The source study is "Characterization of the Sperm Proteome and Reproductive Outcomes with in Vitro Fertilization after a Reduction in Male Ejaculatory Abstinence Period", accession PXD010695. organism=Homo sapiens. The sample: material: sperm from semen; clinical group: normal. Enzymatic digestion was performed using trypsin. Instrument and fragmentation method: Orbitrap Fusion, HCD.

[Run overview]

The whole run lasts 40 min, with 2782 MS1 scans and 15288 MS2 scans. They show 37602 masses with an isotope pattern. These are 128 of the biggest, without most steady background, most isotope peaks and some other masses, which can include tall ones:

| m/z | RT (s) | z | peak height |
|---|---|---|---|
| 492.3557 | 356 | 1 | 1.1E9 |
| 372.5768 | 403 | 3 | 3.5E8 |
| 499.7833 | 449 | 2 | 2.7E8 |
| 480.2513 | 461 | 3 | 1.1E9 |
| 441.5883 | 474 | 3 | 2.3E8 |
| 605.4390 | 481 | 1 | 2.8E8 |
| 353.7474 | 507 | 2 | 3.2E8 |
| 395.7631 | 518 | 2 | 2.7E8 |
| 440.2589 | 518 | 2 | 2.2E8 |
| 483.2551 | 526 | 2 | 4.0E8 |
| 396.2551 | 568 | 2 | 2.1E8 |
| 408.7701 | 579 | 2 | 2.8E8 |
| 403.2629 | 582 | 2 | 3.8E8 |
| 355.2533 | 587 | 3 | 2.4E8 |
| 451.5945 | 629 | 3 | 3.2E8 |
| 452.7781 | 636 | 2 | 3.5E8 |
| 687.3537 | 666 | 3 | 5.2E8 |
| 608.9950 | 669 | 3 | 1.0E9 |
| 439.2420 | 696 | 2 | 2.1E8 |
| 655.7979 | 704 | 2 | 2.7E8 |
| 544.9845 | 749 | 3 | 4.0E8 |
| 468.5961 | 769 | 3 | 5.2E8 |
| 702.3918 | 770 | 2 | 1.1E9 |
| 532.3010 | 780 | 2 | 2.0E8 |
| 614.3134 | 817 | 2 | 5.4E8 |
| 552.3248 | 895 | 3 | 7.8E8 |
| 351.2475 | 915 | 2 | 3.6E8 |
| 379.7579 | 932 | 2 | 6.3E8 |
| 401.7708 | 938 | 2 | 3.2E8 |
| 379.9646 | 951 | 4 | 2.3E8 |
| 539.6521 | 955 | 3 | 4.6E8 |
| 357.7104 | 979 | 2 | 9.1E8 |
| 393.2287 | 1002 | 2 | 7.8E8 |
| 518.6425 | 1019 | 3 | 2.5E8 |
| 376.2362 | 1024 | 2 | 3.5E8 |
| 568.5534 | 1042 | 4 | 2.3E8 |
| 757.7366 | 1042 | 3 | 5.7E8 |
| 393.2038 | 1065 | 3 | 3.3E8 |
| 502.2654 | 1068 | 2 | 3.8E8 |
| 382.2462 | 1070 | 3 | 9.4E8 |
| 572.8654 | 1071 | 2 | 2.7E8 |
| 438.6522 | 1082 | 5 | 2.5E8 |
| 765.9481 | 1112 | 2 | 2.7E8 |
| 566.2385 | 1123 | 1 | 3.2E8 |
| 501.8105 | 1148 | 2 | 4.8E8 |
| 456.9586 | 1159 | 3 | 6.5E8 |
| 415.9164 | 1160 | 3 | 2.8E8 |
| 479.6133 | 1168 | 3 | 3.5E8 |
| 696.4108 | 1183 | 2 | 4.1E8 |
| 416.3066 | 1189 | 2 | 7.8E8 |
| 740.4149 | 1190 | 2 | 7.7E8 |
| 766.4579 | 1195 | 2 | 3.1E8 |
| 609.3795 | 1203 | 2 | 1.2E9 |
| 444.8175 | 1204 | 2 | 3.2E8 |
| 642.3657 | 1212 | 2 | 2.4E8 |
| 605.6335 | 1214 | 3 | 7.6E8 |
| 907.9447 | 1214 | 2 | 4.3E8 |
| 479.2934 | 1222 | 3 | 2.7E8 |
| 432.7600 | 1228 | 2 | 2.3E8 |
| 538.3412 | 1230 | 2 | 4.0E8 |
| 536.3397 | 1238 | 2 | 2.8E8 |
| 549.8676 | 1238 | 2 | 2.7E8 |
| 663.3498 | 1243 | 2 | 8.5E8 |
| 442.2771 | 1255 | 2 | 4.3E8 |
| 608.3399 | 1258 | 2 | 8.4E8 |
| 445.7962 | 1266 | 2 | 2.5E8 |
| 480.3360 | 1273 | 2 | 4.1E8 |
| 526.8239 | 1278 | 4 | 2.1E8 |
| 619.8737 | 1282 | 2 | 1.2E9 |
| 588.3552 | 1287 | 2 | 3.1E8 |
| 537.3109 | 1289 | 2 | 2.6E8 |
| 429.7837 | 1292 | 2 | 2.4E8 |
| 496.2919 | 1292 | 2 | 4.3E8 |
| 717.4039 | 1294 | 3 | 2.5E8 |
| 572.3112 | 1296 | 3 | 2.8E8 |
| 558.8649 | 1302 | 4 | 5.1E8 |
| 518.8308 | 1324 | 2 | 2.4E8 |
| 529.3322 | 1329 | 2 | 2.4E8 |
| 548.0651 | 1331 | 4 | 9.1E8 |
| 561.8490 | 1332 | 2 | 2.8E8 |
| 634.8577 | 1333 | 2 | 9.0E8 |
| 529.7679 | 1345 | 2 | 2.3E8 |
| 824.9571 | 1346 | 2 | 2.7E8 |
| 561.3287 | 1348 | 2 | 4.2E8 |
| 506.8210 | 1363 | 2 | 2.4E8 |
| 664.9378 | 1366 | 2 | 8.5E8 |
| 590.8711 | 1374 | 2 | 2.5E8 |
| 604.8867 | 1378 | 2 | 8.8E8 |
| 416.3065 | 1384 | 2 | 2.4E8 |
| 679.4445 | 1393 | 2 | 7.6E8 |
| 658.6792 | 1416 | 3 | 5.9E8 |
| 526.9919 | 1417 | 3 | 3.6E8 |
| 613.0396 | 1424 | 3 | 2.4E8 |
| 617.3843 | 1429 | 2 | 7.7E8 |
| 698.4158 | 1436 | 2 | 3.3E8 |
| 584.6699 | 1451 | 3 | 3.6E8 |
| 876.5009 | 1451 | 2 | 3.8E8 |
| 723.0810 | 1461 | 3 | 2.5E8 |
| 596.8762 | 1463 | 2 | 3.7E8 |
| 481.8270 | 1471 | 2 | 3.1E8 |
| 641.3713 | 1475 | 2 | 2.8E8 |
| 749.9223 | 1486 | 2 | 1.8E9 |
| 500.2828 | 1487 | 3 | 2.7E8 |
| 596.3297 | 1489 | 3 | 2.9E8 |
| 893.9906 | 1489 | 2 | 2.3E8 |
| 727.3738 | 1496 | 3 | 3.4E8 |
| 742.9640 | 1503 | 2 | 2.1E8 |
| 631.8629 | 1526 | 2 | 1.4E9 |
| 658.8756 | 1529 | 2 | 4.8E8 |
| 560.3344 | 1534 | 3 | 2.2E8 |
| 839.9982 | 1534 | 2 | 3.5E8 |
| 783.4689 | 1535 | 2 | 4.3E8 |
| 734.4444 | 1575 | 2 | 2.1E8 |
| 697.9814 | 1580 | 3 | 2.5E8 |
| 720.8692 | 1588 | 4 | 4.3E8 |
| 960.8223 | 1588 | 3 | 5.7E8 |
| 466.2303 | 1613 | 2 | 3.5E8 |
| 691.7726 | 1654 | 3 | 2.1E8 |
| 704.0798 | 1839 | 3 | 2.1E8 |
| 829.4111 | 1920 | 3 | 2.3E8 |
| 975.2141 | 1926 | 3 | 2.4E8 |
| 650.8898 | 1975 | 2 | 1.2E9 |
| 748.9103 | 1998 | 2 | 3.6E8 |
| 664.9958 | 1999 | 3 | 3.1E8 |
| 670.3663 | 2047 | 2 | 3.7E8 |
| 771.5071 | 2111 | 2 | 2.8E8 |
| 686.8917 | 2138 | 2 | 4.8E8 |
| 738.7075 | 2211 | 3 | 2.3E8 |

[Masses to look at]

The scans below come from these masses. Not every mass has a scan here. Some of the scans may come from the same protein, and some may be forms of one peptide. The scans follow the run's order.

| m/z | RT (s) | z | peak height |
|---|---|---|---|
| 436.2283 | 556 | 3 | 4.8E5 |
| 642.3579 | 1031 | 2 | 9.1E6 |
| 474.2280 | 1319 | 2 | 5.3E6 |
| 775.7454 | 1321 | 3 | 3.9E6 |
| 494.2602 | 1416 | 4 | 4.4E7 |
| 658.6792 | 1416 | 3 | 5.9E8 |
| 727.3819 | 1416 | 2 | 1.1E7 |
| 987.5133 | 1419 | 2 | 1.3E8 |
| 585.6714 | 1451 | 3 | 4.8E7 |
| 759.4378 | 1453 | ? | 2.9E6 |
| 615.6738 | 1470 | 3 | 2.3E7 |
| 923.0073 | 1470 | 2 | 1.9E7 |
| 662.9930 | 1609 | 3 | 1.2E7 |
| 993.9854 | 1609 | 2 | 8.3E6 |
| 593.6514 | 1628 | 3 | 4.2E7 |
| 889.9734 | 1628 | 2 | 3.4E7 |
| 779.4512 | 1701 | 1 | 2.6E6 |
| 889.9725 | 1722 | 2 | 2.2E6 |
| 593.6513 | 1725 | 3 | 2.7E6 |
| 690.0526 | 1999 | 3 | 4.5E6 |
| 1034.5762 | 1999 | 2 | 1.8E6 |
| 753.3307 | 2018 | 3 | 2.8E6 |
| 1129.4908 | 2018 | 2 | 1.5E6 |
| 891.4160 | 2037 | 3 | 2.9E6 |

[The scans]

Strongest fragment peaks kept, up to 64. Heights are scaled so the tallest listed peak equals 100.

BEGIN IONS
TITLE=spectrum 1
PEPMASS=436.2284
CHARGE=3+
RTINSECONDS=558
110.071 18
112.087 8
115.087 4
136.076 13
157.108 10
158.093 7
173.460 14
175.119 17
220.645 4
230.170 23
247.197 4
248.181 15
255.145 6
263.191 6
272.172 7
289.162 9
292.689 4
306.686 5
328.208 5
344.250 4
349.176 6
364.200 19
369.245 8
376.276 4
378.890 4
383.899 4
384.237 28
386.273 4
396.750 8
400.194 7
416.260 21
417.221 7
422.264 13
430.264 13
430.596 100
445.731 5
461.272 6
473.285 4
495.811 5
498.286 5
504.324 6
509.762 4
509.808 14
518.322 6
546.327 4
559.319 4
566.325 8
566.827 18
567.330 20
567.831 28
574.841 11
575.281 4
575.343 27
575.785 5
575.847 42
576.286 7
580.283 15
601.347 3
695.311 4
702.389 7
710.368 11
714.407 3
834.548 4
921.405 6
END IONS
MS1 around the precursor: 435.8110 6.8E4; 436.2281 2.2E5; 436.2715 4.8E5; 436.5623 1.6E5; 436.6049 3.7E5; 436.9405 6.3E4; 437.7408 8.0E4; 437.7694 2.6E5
Match: [+229.1629]-RPEDYQGGR
Confidence: 0.99
Alternatives: n/a
Marked peaks: 175.119 (y1+ +R); 289.162 (y3+ +GG); 417.221 (y4+ +Q); 580.283 (y5+ +Y); 695.311 (y6+ +D); 921.405 (y8+ +PE); 386.273 (b1+ +[+229.1629]-R); 306.686 (b3++ +PE); 364.200 (b4++ +D); 445.731 (b5++ +Y); 509.762 (b6++ +Q); 157.108 (y1-H2O+); 158.093 (y1-NH3+); 400.194 (y4-NH3+); 710.368 (b4-NH3+); 112.087 (immonium R-NH3); 136.076 (immonium Y); 230.170 (cleaved tag)

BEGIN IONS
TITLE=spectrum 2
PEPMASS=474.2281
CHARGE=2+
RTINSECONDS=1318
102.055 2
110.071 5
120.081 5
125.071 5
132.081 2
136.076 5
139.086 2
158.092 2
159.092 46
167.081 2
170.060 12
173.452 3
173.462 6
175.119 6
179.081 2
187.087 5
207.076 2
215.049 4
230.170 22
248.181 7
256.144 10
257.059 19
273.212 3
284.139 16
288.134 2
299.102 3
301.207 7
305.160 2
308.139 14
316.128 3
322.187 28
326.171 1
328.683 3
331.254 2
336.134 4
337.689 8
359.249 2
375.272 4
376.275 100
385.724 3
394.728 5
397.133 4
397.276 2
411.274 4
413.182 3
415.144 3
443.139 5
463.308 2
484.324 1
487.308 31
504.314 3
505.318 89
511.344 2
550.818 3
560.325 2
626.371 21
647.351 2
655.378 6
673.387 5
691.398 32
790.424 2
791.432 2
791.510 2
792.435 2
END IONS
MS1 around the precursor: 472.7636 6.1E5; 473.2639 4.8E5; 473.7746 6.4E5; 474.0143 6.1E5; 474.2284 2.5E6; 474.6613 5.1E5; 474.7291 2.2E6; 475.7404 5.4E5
Match: unknown

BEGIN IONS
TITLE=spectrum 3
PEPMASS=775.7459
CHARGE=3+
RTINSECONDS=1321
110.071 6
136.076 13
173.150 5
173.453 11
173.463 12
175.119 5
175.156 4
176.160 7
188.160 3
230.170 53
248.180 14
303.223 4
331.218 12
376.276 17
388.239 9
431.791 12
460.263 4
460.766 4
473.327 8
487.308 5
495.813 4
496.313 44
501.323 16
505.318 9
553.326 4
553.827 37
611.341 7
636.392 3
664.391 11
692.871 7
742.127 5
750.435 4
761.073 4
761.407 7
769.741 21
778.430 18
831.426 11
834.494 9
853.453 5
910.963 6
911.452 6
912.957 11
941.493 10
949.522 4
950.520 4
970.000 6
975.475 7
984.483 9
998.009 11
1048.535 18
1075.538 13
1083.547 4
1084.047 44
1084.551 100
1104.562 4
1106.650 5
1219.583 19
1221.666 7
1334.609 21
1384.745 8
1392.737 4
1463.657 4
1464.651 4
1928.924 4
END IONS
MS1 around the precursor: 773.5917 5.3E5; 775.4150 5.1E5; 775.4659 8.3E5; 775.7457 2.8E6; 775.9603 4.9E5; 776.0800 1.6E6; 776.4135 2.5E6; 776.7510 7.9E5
Match: [+229.1629]-TGLYNYYDDEK[+229.1629]EK[+229.1629]
Confidence: 0.99
Alternatives: n/a
Marked peaks: 376.276 (y1+ +K[+229.1629]); 505.318 (y2+ +E); 431.791 (y3++ +K[+229.1629]); 496.313 (y4++ +E); 1106.650 (y5+ +D); 553.827 (y5++); 1221.666 (y6+ +D); 611.341 (y6++); 1384.745 (y7+ +Y); 692.871 (y7++); 831.426 (y9++ +NY); 912.957 (y10++ +Y); 998.009 (y12++ +GL); 331.218 (b1+ +[+229.1629]-T); 388.239 (b2+ +G); 501.323 (b3+ +L); 664.391 (b4+ +Y); 778.430 (b5+ +N); 941.493 (b6+ +Y); 1104.562 (b7+ +Y); 1219.583 (b8+ +D); 1334.609 (b9+ +D); 1463.657 (b10+ +E); 910.963 (b11++ +K[+229.1629]); 975.475 (b12++ +E); 487.308 (y2-H2O+); 761.407 (b5-NH3+); 303.223 (a1+); 473.327 (a3+); 636.392 (a4+); 750.435 (a5+); 769.741 (prec-H2O+++); 136.076 (immonium Y); 230.170 (cleaved tag); 1464.651 (b10+ isotope)

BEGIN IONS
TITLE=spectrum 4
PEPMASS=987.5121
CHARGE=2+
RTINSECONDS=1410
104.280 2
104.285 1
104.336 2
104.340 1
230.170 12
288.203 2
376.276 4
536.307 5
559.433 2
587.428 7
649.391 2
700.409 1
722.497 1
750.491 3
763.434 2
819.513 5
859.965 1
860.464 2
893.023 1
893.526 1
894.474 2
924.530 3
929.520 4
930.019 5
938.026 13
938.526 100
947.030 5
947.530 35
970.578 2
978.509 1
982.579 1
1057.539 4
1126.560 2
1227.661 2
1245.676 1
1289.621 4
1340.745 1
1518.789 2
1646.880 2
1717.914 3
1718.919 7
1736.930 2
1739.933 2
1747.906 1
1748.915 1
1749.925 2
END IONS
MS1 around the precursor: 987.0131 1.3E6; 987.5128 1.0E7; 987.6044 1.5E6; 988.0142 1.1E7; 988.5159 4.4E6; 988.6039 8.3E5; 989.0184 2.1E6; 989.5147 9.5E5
Match: [+229.1629]-K[+229.1629]YS[+79.9663]YMNIC[+57.0215]K[+229.1629]
Confidence: 0.99
Alternatives: n/a
Marked peaks: 376.276 (y1+ +K[+229.1629]); 536.307 (y2+ +C[+57.0215]); 649.391 (y3+ +I); 763.434 (y4+ +N); 894.474 (y5+ +M); 1057.539 (y6+ +Y); 587.428 (b1+ +[+229.1629]-K[+229.1629]); 750.491 (b2+ +Y); 1126.560 (y7-H3PO4+); 1289.621 (y8-H3PO4+); 819.513 (b3-H3PO4+); 982.579 (b4-H3PO4+); 1227.661 (b6-H3PO4+); 1340.745 (b7-H3PO4+); 559.433 (a1+); 722.497 (a2+); 938.526 (prec-H3PO4++); 978.509 (prec-H2O++); 230.170 (cleaved tag)

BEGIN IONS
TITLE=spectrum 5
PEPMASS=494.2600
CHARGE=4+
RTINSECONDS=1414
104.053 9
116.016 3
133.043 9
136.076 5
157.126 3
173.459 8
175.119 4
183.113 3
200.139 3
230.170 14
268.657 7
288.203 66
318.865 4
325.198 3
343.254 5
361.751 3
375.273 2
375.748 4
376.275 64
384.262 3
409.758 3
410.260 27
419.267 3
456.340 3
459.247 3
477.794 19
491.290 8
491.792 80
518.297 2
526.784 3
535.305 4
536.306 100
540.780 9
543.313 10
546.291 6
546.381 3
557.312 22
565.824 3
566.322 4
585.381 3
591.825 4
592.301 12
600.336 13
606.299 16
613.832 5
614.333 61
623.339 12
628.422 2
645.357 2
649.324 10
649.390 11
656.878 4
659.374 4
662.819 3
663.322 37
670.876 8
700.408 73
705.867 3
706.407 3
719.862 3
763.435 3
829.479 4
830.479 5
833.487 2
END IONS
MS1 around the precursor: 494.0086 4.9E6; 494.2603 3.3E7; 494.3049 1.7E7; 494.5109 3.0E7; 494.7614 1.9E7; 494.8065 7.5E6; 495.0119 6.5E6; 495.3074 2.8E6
Same neutral mass as scan 4, at another charge and at about the same time. Recurring here: that scan's y1+, y2+, y3+ and y4+.
Match: [+229.1629]-K[+229.1629]YS[+79.9663]YMNIC[+57.0215]K[+229.1629]
Confidence: 0.99
Alternatives: n/a
Marked peaks: 376.275 (y1+ +K[+229.1629]); 536.306 (y2+ +C[+57.0215]); 268.657 (y2++); 649.390 (y3+ +I); 325.198 (y3++); 763.435 (y4+ +N); 375.748 (b2++ +[+229.1629]-K[+229.1629]Y); 459.247 (b3++ +S[+79.9663]); 540.780 (b4++ +Y); 606.299 (b5++ +M); 663.322 (b6++ +N); 719.862 (b7++ +I); 518.297 (y2-H2O+); 410.260 (b3-H3PO4++); 491.792 (b4-H3PO4++); 557.312 (b5-H3PO4++); 614.333 (b6-H3PO4++); 670.876 (b7-H3PO4++); 104.053 (immonium M); 133.043 (immonium C(cam)); 136.076 (immonium Y); 230.170 (cleaved tag)

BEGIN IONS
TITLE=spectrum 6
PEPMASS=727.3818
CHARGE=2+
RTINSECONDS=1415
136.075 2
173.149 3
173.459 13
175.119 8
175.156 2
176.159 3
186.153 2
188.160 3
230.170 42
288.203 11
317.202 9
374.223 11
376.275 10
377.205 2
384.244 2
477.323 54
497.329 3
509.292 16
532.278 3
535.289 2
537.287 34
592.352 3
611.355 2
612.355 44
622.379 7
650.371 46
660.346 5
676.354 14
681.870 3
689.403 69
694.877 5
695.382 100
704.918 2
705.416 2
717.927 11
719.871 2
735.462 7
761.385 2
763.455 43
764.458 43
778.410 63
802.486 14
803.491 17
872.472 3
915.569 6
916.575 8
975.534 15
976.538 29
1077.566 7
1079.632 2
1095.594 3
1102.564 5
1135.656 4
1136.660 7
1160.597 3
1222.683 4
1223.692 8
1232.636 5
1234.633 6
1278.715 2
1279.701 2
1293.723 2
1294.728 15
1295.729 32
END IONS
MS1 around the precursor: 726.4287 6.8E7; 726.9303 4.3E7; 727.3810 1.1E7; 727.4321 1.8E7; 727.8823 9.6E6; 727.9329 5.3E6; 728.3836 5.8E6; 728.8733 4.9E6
Match: [+229.1629]-M[+15.9949]ALDPYTELR
Confidence: 0.90
Alternatives: n/a
Marked peaks: 175.119 (y1+ +R); 288.203 (y2+ +L); 778.410 (y6+); 1077.566 (y9+ +ALD); 377.205 (b1+ +[+229.1629]-M[+15.9949]); 676.354 (b4+ +ALD); 761.385 (y6-NH3+); 384.244 (b2-CH4SO+); 497.329 (b3-CH4SO+); 612.355 (b4-CH4SO+); 872.472 (b6-CH4SO+); 1102.564 (b8-CH4SO+); 695.382 (prec-CH4SO++); 136.075 (immonium Y); 230.170 (cleaved tag)
Apparently also in the isolation window: [+229.1629]-SGYLLPDTK[+229.1629] (2+, m/z 726.43): 374.223 (b2+); 376.275 (y1+); 477.323 (y2+); 537.287 (b3+); 592.352 (y3+); 650.371 (b4+); 689.403 (y4+); 763.455 (b5+); 802.486 (y5+); 915.569 (y6+); 975.534 (b7+); 1135.656 (y8+)

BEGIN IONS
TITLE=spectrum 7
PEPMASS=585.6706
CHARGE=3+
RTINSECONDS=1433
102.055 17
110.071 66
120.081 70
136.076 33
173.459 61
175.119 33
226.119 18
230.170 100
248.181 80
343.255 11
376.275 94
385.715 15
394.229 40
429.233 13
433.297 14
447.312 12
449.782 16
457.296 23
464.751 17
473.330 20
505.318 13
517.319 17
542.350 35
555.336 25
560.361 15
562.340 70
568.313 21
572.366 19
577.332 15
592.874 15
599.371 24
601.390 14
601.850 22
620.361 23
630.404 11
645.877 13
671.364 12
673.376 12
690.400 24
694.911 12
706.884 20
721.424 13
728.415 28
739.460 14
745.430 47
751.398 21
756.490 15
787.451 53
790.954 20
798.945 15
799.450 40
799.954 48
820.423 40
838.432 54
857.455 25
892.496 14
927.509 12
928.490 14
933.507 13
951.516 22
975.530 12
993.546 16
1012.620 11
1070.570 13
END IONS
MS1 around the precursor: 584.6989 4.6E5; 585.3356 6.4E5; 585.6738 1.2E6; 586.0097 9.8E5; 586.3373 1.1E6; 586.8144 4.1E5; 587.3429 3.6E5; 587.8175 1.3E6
Match: [+229.1629]-LAGAGEEAAAIGALRR
Confidence: 0.90
Alternatives: n/a
Marked peaks: 175.119 (y1+ +R); 572.366 (y5+); 756.490 (y7+ +AI); 449.782 (y9++ +AA); 671.364 (y14++); 706.884 (y15++ +A); 343.255 (b1+ +[+229.1629]-L); 542.350 (b4+ +AGA); 599.371 (b5+ +G); 728.415 (b6+ +E); 857.455 (b7+ +E); 928.490 (b8+ +A); 1070.570 (b10+ +AA); 790.954 (b15++); 555.336 (y5-NH3+); 739.460 (y7-NH3+); 102.055 (immonium E); 230.170 (cleaved tag)

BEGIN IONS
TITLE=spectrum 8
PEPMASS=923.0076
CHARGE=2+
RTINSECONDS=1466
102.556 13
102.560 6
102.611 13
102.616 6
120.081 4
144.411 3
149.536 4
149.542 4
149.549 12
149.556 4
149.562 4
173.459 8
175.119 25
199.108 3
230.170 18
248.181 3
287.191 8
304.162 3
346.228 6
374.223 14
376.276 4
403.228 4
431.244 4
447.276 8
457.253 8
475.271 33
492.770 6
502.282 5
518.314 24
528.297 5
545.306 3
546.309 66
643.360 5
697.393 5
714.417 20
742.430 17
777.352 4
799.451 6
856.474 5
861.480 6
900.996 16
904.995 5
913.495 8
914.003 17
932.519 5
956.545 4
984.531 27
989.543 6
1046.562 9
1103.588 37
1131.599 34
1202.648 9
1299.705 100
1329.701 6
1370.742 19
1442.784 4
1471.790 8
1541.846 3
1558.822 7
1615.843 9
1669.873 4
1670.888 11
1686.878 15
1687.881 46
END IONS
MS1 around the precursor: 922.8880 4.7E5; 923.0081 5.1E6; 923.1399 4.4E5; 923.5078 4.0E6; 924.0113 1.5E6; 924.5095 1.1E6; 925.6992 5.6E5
Match: [+229.1629]-GSTAPVGGGAFPTIVER
Confidence: 0.99
Alternatives: n/a
Marked peaks: 175.119 (y1+ +R); 304.162 (y2+ +E); 403.228 (y3+ +V); 714.417 (y6+ +PTI); 861.480 (y7+ +F); 932.519 (y8+ +A); 989.543 (y9+ +G); 1046.562 (y10+ +G); 1103.588 (y11+ +G); 1202.648 (y12+ +V); 1299.705 (y13+ +P); 1370.742 (y14+ +A); 1471.790 (y15+ +T); 1558.822 (y16+ +S); 287.191 (b1+ +[+229.1629]-G); 374.223 (b2+ +S); 475.271 (b3+ +T); 546.309 (b4+ +A); 643.360 (b5+ +P); 742.430 (b6+ +V); 799.451 (b7+ +G); 856.474 (b8+ +G); 913.495 (b9+ +G); 984.531 (b10+ +A); 1131.599 (b11+ +F); 1329.701 (b13+ +PT); 1442.784 (b14+ +I); 1541.846 (b15+ +V); 1670.888 (b16+ +E); 697.393 (y6-NH3+); 528.297 (b4-H2O+); 346.228 (a2+); 447.276 (a3+); 518.314 (a4+); 914.003 (prec-H2O++); 199.108 (internal PT); 120.081 (immonium F); 230.170 (cleaved tag)

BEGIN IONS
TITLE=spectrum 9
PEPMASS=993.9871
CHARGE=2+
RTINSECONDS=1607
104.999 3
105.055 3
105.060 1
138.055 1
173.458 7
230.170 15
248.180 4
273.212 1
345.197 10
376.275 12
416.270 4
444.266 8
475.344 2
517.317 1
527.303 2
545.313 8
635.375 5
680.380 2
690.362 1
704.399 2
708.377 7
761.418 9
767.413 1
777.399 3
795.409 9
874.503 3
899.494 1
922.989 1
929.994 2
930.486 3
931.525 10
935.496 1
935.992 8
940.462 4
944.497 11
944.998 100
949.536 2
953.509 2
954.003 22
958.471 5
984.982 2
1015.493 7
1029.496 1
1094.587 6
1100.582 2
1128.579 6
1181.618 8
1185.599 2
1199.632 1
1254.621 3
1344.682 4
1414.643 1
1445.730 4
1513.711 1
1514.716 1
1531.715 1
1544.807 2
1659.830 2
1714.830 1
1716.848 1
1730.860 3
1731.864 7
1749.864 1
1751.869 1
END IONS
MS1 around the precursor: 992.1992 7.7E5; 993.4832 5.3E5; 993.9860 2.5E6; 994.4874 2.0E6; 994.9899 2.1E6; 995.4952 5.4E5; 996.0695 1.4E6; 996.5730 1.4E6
Match: [+229.1629]-DVTYSYGLGS[+79.9663]C[+57.0215]VK[+229.1629]
Confidence: 0.99
Alternatives: n/a
Marked peaks: 376.275 (y1+ +K[+229.1629]); 475.344 (y2+ +V); 635.375 (y3+ +C[+57.0215]); 1029.496 (y7+); 345.197 (b1+ +[+229.1629]-D); 444.266 (b2+ +V); 545.313 (b3+ +T); 708.377 (b4+ +Y); 795.409 (b5+ +S); 958.471 (b6+ +Y); 1015.493 (b7+ +G); 1128.579 (b8+ +L); 1185.599 (b9+ +G); 704.399 (y4-H3PO4+); 761.418 (y5-H3PO4+); 874.503 (y6-H3PO4+); 931.525 (y7-H3PO4+); 1094.587 (y8-H3PO4+); 1181.618 (y9-H3PO4+); 1344.682 (y10-H3PO4+); 1445.730 (y11-H3PO4+); 1544.807 (y12-H3PO4+); 527.303 (b3-H2O+); 690.362 (b4-H2O+); 777.399 (b5-H2O+); 940.462 (b6-H2O+); 1254.621 (b10-H3PO4+); 1414.643 (b11-H3PO4+); 1513.711 (b12-H3PO4+); 416.270 (a2+); 517.317 (a3+); 680.380 (a4+); 767.413 (a5+); 1100.582 (a8+); 944.998 (prec-H3PO4++); 984.982 (prec-H2O++); 230.170 (cleaved tag); 1514.716 (b12-H3PO4+ isotope)

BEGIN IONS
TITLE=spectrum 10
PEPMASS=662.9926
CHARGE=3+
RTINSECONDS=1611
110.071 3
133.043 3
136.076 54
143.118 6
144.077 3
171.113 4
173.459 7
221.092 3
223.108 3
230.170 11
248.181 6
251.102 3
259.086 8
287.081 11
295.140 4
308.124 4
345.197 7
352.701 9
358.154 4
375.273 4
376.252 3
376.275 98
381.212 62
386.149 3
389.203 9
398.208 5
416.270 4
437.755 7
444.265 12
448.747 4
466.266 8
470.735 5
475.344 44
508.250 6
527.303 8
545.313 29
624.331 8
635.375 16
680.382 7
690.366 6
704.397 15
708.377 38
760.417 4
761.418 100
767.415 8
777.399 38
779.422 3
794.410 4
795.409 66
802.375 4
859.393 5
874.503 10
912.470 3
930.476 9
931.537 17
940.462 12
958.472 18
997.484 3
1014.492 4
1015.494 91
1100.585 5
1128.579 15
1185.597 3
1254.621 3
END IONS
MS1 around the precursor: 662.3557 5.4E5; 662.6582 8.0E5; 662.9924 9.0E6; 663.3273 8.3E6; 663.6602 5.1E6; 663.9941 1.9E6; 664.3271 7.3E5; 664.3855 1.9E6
Same neutral mass as scan 9, in a different charge state and at about the same time. Shared peaks include scan 9's b5+, b6+, b7+, b8+, b9+, y1+, y2+ and y3+.
Match: [+229.1629]-DVTYSYGLGS[+79.9663]C[+57.0215]VK[+229.1629]
Confidence: 0.99
Alternatives: n/a
Marked peaks: 376.275 (y1+ +K[+229.1629]); 475.344 (y2+ +V); 635.375 (y3+ +C[+57.0215]); 802.375 (y4+ +S[+79.9663]); 859.393 (y5+ +G); 345.197 (b1+ +[+229.1629]-D); 444.265 (b2+ +V); 545.313 (b3+ +T); 708.377 (b4+ +Y); 795.409 (b5+ +S); 958.472 (b6+ +Y); 1015.494 (b7+ +G); 1128.579 (b8+ +L); 1185.597 (b9+ +G); 704.397 (y4-H3PO4+); 352.701 (y4-H3PO4++); 761.418 (y5-H3PO4+); 381.212 (y5-H3PO4++); 874.503 (y6-H3PO4+); 437.755 (y6-H3PO4++); 466.266 (y7-H3PO4++); 527.303 (b3-H2O+); 690.366 (b4-H2O+); 777.399 (b5-H2O+); 940.462 (b6-H2O+); 997.484 (b7-H2O+); 1254.621 (b10-H3PO4+); 416.270 (a2+); 680.382 (a4+); 767.415 (a5+); 930.476 (a6+); 1100.585 (a8+); 143.118 (internal GL-CO); 171.113 (internal GL); 221.092 (internal YG); 223.108 (internal YS-CO); 251.102 (internal YS); 308.124 (internal SYG); 133.043 (immonium C(cam)); 136.076 (immonium Y); 230.170 (cleaved tag)

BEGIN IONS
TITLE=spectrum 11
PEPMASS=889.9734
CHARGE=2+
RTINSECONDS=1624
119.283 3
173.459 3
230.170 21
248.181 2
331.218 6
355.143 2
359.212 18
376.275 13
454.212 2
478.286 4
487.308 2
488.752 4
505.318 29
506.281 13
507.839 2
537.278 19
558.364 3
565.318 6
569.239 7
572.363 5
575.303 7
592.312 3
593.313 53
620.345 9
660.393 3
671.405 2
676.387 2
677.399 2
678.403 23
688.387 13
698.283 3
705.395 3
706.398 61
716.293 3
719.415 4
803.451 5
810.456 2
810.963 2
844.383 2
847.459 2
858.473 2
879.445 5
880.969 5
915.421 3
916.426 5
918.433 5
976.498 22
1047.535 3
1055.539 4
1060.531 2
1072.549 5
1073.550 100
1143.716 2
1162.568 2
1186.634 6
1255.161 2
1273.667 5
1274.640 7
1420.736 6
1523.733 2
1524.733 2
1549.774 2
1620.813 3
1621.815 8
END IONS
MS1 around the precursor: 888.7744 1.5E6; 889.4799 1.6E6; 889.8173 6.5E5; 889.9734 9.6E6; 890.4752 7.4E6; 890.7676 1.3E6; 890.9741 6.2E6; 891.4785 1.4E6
Match: [+229.1629]-EFSLPPC[+57.0215]VDEK[+229.1629]
Confidence: 0.99
Alternatives: n/a
Marked peaks: 376.275 (y1+ +K[+229.1629]); 505.318 (y2+ +E); 620.345 (y3+ +D); 719.415 (y4+ +V); 879.445 (y5+ +C[+57.0215]); 976.498 (y6+ +P); 488.752 (y6++); 1073.550 (y7+ +P); 537.278 (y7++); 1186.634 (y8+ +L); 1273.667 (y9+ +S); 1420.736 (y10+ +F); 359.212 (b1+ +[+229.1629]-E); 506.281 (b2+ +F); 593.313 (b3+ +S); 706.398 (b4+ +L); 803.451 (b5+ +P); 1060.531 (b7+ +PC[+57.0215]); 1274.640 (b9+ +VD); 487.308 (y2-H2O+); 1055.539 (y7-H2O+); 575.303 (b3-H2O+); 688.387 (b4-H2O+); 331.218 (a1+); 478.286 (a2+); 565.318 (a3+); 678.403 (a4+); 880.969 (prec-H2O++); 355.143 (internal PPC[+57.0215]); 454.212 (internal PPC[+57.0215]V); 569.239 (internal PPC[+57.0215]VD); 698.283 (internal PPC[+57.0215]VDE); 230.170 (cleaved tag)

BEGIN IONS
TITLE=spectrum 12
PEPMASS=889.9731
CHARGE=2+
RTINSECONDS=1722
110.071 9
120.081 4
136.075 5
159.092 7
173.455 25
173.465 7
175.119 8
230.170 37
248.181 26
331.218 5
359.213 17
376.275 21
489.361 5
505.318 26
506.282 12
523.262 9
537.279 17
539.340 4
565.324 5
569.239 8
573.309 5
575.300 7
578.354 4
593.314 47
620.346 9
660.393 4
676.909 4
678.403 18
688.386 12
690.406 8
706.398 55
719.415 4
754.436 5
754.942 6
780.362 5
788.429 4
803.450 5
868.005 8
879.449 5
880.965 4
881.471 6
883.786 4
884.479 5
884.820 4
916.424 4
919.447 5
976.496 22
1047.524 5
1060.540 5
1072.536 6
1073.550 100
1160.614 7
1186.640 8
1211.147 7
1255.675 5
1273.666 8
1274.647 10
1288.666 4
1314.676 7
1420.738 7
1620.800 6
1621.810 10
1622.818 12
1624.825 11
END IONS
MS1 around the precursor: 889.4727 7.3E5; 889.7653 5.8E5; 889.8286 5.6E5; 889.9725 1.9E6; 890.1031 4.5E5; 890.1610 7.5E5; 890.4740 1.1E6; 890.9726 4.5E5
The same precursor as scan 11, but 2 min later. Shared peaks include scan 11's y4+, y5+, y6+, y7+, y7++, y8+, y9+ and y10+.
Match: [+229.1629]-EFSLPPC[+57.0215]VDEK[+229.1629]
Confidence: 0.99
Alternatives: n/a
Marked peaks: 376.275 (y1+ +K[+229.1629]); 505.318 (y2+ +E); 620.346 (y3+ +D); 719.415 (y4+ +V); 879.449 (y5+ +C[+57.0215]); 976.496 (y6+ +P); 1073.550 (y7+ +P); 537.279 (y7++); 1186.640 (y8+ +L); 1273.666 (y9+ +S); 1420.738 (y10+ +F); 359.213 (b1+ +[+229.1629]-E); 506.282 (b2+ +F); 593.314 (b3+ +S); 706.398 (b4+ +L); 803.450 (b5+ +P); 1060.540 (b7+ +PC[+57.0215]); 575.300 (b3-H2O+); 688.386 (b4-H2O+); 331.218 (a1+); 565.324 (a3+); 678.403 (a4+); 880.965 (prec-H2O++); 569.239 (internal PPC[+57.0215]VD); 120.081 (immonium F); 230.170 (cleaved tag); 881.471 (prec-H2O++ isotope)

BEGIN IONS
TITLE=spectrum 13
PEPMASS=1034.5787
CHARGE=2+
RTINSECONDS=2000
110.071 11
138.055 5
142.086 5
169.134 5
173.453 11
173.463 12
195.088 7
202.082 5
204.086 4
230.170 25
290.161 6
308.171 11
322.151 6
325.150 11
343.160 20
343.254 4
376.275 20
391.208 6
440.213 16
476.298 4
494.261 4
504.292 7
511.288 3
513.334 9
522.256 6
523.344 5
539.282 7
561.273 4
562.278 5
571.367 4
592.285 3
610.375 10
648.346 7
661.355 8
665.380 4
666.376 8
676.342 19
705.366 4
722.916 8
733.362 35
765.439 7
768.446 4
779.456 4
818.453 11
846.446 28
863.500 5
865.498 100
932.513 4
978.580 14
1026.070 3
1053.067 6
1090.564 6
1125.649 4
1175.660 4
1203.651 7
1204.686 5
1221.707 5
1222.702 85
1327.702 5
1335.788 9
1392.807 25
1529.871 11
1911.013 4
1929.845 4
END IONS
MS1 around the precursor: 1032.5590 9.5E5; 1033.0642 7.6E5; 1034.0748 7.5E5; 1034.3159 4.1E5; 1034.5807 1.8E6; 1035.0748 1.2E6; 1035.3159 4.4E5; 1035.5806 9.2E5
Match: [+42.0106]-VSNPVHGLPFLPGTSFK[+229.1629]
Confidence: 0.99
Alternatives: n/a
Marked peaks: 376.275 (y1+ +K[+229.1629]); 523.344 (y2+ +F); 610.375 (y3+ +S); 768.446 (y5+ +GT); 865.498 (y6+ +P); 978.580 (y7+ +L); 1125.649 (y8+ +F); 1222.702 (y9+ +P); 1335.788 (y10+ +L); 1392.807 (y11+ +G); 1529.871 (y12+ +H); 765.439 (y12++); 863.500 (y14++ +PV); 142.086 (b1+ +[+42.0106]-V); 343.160 (b3+ +SN); 440.213 (b4+ +P); 539.282 (b5+ +V); 676.342 (b6+ +H); 733.362 (b7+ +G); 846.446 (b8+ +L); 1090.564 (b10+ +PF); 1203.651 (b11+ +L); 1204.686 (y9-H2O+); 325.150 (b3-H2O+); 522.256 (b5-NH3+); 511.288 (a5+); 648.346 (a6+); 705.366 (a7+); 818.453 (a8+); 1175.660 (a11+); 1026.070 (prec-NH3++); 195.088 (internal HG); 202.082 (internal SN); 308.171 (internal HGL); 391.208 (internal PVHG); 504.292 (internal PVHGL); 110.071 (immonium H); 230.170 (cleaved tag)

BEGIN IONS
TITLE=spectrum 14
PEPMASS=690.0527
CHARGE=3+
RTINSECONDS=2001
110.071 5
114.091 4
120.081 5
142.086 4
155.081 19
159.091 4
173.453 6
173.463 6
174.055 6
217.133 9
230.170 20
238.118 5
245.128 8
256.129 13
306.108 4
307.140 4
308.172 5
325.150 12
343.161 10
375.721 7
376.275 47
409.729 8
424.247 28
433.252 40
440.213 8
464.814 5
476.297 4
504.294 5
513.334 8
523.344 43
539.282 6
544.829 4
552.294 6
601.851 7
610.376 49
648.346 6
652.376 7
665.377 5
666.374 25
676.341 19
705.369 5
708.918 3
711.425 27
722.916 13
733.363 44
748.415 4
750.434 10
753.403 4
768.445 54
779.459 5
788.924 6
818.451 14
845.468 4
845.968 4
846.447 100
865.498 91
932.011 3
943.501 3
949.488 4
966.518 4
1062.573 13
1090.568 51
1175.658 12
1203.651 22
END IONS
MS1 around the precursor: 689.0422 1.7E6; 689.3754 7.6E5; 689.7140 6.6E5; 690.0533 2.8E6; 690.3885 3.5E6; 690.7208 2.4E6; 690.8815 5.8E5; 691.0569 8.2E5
The same neutral mass as scan 13, at another charge and at about the same time. Shared peaks include scan 13's b8+, b10+, b11+, y1+, y2+, y3+, y5+ and y6+.
Match: [+42.0106]-VSNPVHGLPFLPGTSFK[+229.1629]
Confidence: 0.98
Alternatives: n/a
Marked peaks: 376.275 (y1+ +K[+229.1629]); 523.344 (y2+ +F); 610.376 (y3+ +S); 711.425 (y4+ +T); 768.445 (y5+ +G); 865.498 (y6+ +P); 433.252 (y6++); 142.086 (b1+ +[+42.0106]-V); 343.161 (b3+ +SN); 440.213 (b4+ +P); 539.282 (b5+ +V); 676.341 (b6+ +H); 733.363 (b7+ +G); 846.447 (b8+ +L); 943.501 (b9+ +P); 1090.568 (b10+ +F); 1203.651 (b11+ +L); 750.434 (y5-H2O+); 375.721 (y5-H2O++); 424.247 (y6-H2O++); 325.150 (b3-H2O+); 114.091 (a1+); 648.346 (a6+); 705.369 (a7+); 818.451 (a8+); 1062.573 (a10+); 1175.658 (a11+); 155.081 (internal PG); 217.133 (internal PF-CO); 238.118 (internal PGT-H2O); 245.128 (internal PF); 256.129 (internal PGT); 308.172 (internal HGL); 504.294 (internal PVHGL); 110.071 (immonium H); 120.081 (immonium F); 230.170 (cleaved tag)

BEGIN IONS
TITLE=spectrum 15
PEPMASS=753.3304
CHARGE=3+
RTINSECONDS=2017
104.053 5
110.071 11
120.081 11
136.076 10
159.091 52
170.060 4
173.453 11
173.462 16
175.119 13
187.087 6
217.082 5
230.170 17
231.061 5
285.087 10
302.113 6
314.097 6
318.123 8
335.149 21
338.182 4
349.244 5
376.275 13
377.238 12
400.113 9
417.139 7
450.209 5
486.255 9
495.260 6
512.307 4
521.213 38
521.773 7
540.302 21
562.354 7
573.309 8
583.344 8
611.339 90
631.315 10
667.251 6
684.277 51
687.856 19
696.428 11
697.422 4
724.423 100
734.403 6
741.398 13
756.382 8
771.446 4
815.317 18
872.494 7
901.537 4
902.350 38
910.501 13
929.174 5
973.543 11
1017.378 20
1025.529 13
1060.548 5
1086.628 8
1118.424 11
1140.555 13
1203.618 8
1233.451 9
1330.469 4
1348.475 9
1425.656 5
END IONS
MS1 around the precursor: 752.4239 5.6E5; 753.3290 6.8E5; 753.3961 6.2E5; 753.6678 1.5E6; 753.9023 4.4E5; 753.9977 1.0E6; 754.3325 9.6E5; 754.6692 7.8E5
Match: [+229.1629]-FYAIWDDTDSMYGEC[+57.0215]R
Confidence: 0.99
Alternatives: n/a
Marked peaks: 175.119 (y1+ +R); 335.149 (y2+ +C[+57.0215]); 521.213 (y4+ +GE); 684.277 (y5+ +Y); 815.317 (y6+ +M); 902.350 (y7+ +S); 1017.378 (y8+ +D); 1118.424 (y9+ +T); 1233.451 (y10+ +D); 1348.475 (y11+ +D); 377.238 (b1+ +[+229.1629]-F); 540.302 (b2+ +Y); 611.339 (b3+ +A); 724.423 (b4+ +I); 910.501 (b5+ +W); 1025.529 (b6+ +D); 1140.555 (b7+ +D); 318.123 (y2-NH3+); 667.251 (y5-NH3+); 1330.469 (y11-H2O+); 1425.656 (b10-H2O+); 349.244 (a1+); 512.307 (a2+); 583.344 (a3+); 696.428 (a4+); 217.082 (internal DT); 231.061 (internal DD); 302.113 (internal WD); 417.139 (internal WDD); 104.053 (immonium M); 120.081 (immonium F); 136.076 (immonium Y); 159.091 (immonium W); 230.170 (cleaved tag)

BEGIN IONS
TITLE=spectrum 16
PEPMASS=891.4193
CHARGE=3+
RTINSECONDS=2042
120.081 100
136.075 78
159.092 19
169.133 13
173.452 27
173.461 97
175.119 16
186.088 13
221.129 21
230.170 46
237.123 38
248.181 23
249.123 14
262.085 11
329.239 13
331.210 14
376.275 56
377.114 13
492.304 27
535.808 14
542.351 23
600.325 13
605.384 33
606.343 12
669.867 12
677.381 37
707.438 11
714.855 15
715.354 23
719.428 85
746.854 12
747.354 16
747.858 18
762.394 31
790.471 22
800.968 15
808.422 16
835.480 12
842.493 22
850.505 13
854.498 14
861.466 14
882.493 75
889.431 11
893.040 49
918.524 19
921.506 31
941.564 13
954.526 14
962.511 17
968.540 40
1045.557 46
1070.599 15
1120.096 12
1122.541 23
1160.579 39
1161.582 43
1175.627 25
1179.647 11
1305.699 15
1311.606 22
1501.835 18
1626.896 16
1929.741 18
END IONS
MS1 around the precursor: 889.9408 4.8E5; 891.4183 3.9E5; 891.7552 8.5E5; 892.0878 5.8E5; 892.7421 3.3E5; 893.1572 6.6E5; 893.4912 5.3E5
Match: [+229.1629]-VYINYYDM[+15.9949]NAANVGWNNSTFA
Confidence: 0.90
Alternatives: n/a
Marked peaks: 237.123 (y2+ +FA); 329.239 (b1+ +[+229.1629]-V); 492.304 (b2+ +Y); 605.384 (b3+ +I); 719.428 (b4+ +N); 882.493 (b5+ +Y); 1045.557 (b6+ +Y); 1160.579 (b7+ +D); 854.498 (a5+); 377.114 (internal DM[+15.9949]N); 120.081 (immonium F); 136.075 (immonium Y); 159.092 (immonium W); 230.170 (cleaved tag); 1161.582 (b7+ isotope)

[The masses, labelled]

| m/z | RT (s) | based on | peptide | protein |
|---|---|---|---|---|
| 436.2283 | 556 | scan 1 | [+229.1629]-RPEDYQGGR | PDIA6 |
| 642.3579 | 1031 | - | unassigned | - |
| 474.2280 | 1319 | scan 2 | unassigned | - |
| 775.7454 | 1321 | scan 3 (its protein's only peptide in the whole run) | [+229.1629]-TGLYNYYDDEK[+229.1629]EK[+229.1629] | SERPINH1 (rests on one peptide) |
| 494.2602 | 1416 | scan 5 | [+229.1629]-K[+229.1629]YS[+79.9663]YMNIC[+57.0215]K[+229.1629] | ODF1 |
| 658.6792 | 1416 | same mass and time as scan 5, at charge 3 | [+229.1629]-K[+229.1629]YS[+79.9663]YMNIC[+57.0215]K[+229.1629] | ODF1 |
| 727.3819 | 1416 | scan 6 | [+229.1629]-M[+15.9949]ALDPYTELR | EFHC1 |
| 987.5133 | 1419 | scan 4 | [+229.1629]-K[+229.1629]YS[+79.9663]YMNIC[+57.0215]K[+229.1629] | ODF1 |
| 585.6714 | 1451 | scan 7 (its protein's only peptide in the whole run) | [+229.1629]-LAGAGEEAAAIGALRR | LENG9 (rests on one peptide) |
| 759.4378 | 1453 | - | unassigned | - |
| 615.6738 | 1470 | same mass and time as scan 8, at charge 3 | [+229.1629]-GSTAPVGGGAFPTIVER | PDIA6 |
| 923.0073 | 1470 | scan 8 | [+229.1629]-GSTAPVGGGAFPTIVER | PDIA6 |
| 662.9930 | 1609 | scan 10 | [+229.1629]-DVTYSYGLGS[+79.9663]C[+57.0215]VK[+229.1629] | ODF1 |
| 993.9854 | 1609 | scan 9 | [+229.1629]-DVTYSYGLGS[+79.9663]C[+57.0215]VK[+229.1629] | ODF1 |
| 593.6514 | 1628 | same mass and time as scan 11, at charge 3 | [+229.1629]-EFSLPPC[+57.0215]VDEK[+229.1629] | ODF1 |
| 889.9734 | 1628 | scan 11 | [+229.1629]-EFSLPPC[+57.0215]VDEK[+229.1629] | ODF1 |
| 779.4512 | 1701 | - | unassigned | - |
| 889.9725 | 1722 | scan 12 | [+229.1629]-EFSLPPC[+57.0215]VDEK[+229.1629] | ODF1 |
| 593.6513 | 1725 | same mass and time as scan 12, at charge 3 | [+229.1629]-EFSLPPC[+57.0215]VDEK[+229.1629] | ODF1 |
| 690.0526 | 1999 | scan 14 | [+42.0106]-VSNPVHGLPFLPGTSFK[+229.1629] | EFHC1 |
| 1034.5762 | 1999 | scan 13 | [+42.0106]-VSNPVHGLPFLPGTSFK[+229.1629] | EFHC1 |
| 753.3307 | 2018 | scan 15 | [+229.1629]-FYAIWDDTDSMYGEC[+57.0215]R | EFHC1 |
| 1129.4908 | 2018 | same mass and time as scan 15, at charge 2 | [+229.1629]-FYAIWDDTDSMYGEC[+57.0215]R | EFHC1 |
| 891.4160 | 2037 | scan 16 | [+229.1629]-VYINYYDM[+15.9949]NAANVGWNNSTFA | MIF |

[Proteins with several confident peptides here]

- Scans 1 and 8: 2 peptides of Protein disulfide-isomerase A6 (PDIA6, Q15084). These scans cover residues 110-118 and 393-409 of its 440 residues.
- Scans 4, 5, 9, 10, 11 and 12: 3 peptides of Outer dense fiber protein 1 (ODF1, Q14990). These scans cover residues 165-197 of its 250 residues.
- Scans 6, 13, 14 and 15: 3 peptides of EF-hand domain-containing protein 1 (EFHC1, Q5JVL4). These scans cover residues 2-18, 207-216 and 245-260 of its 640 residues.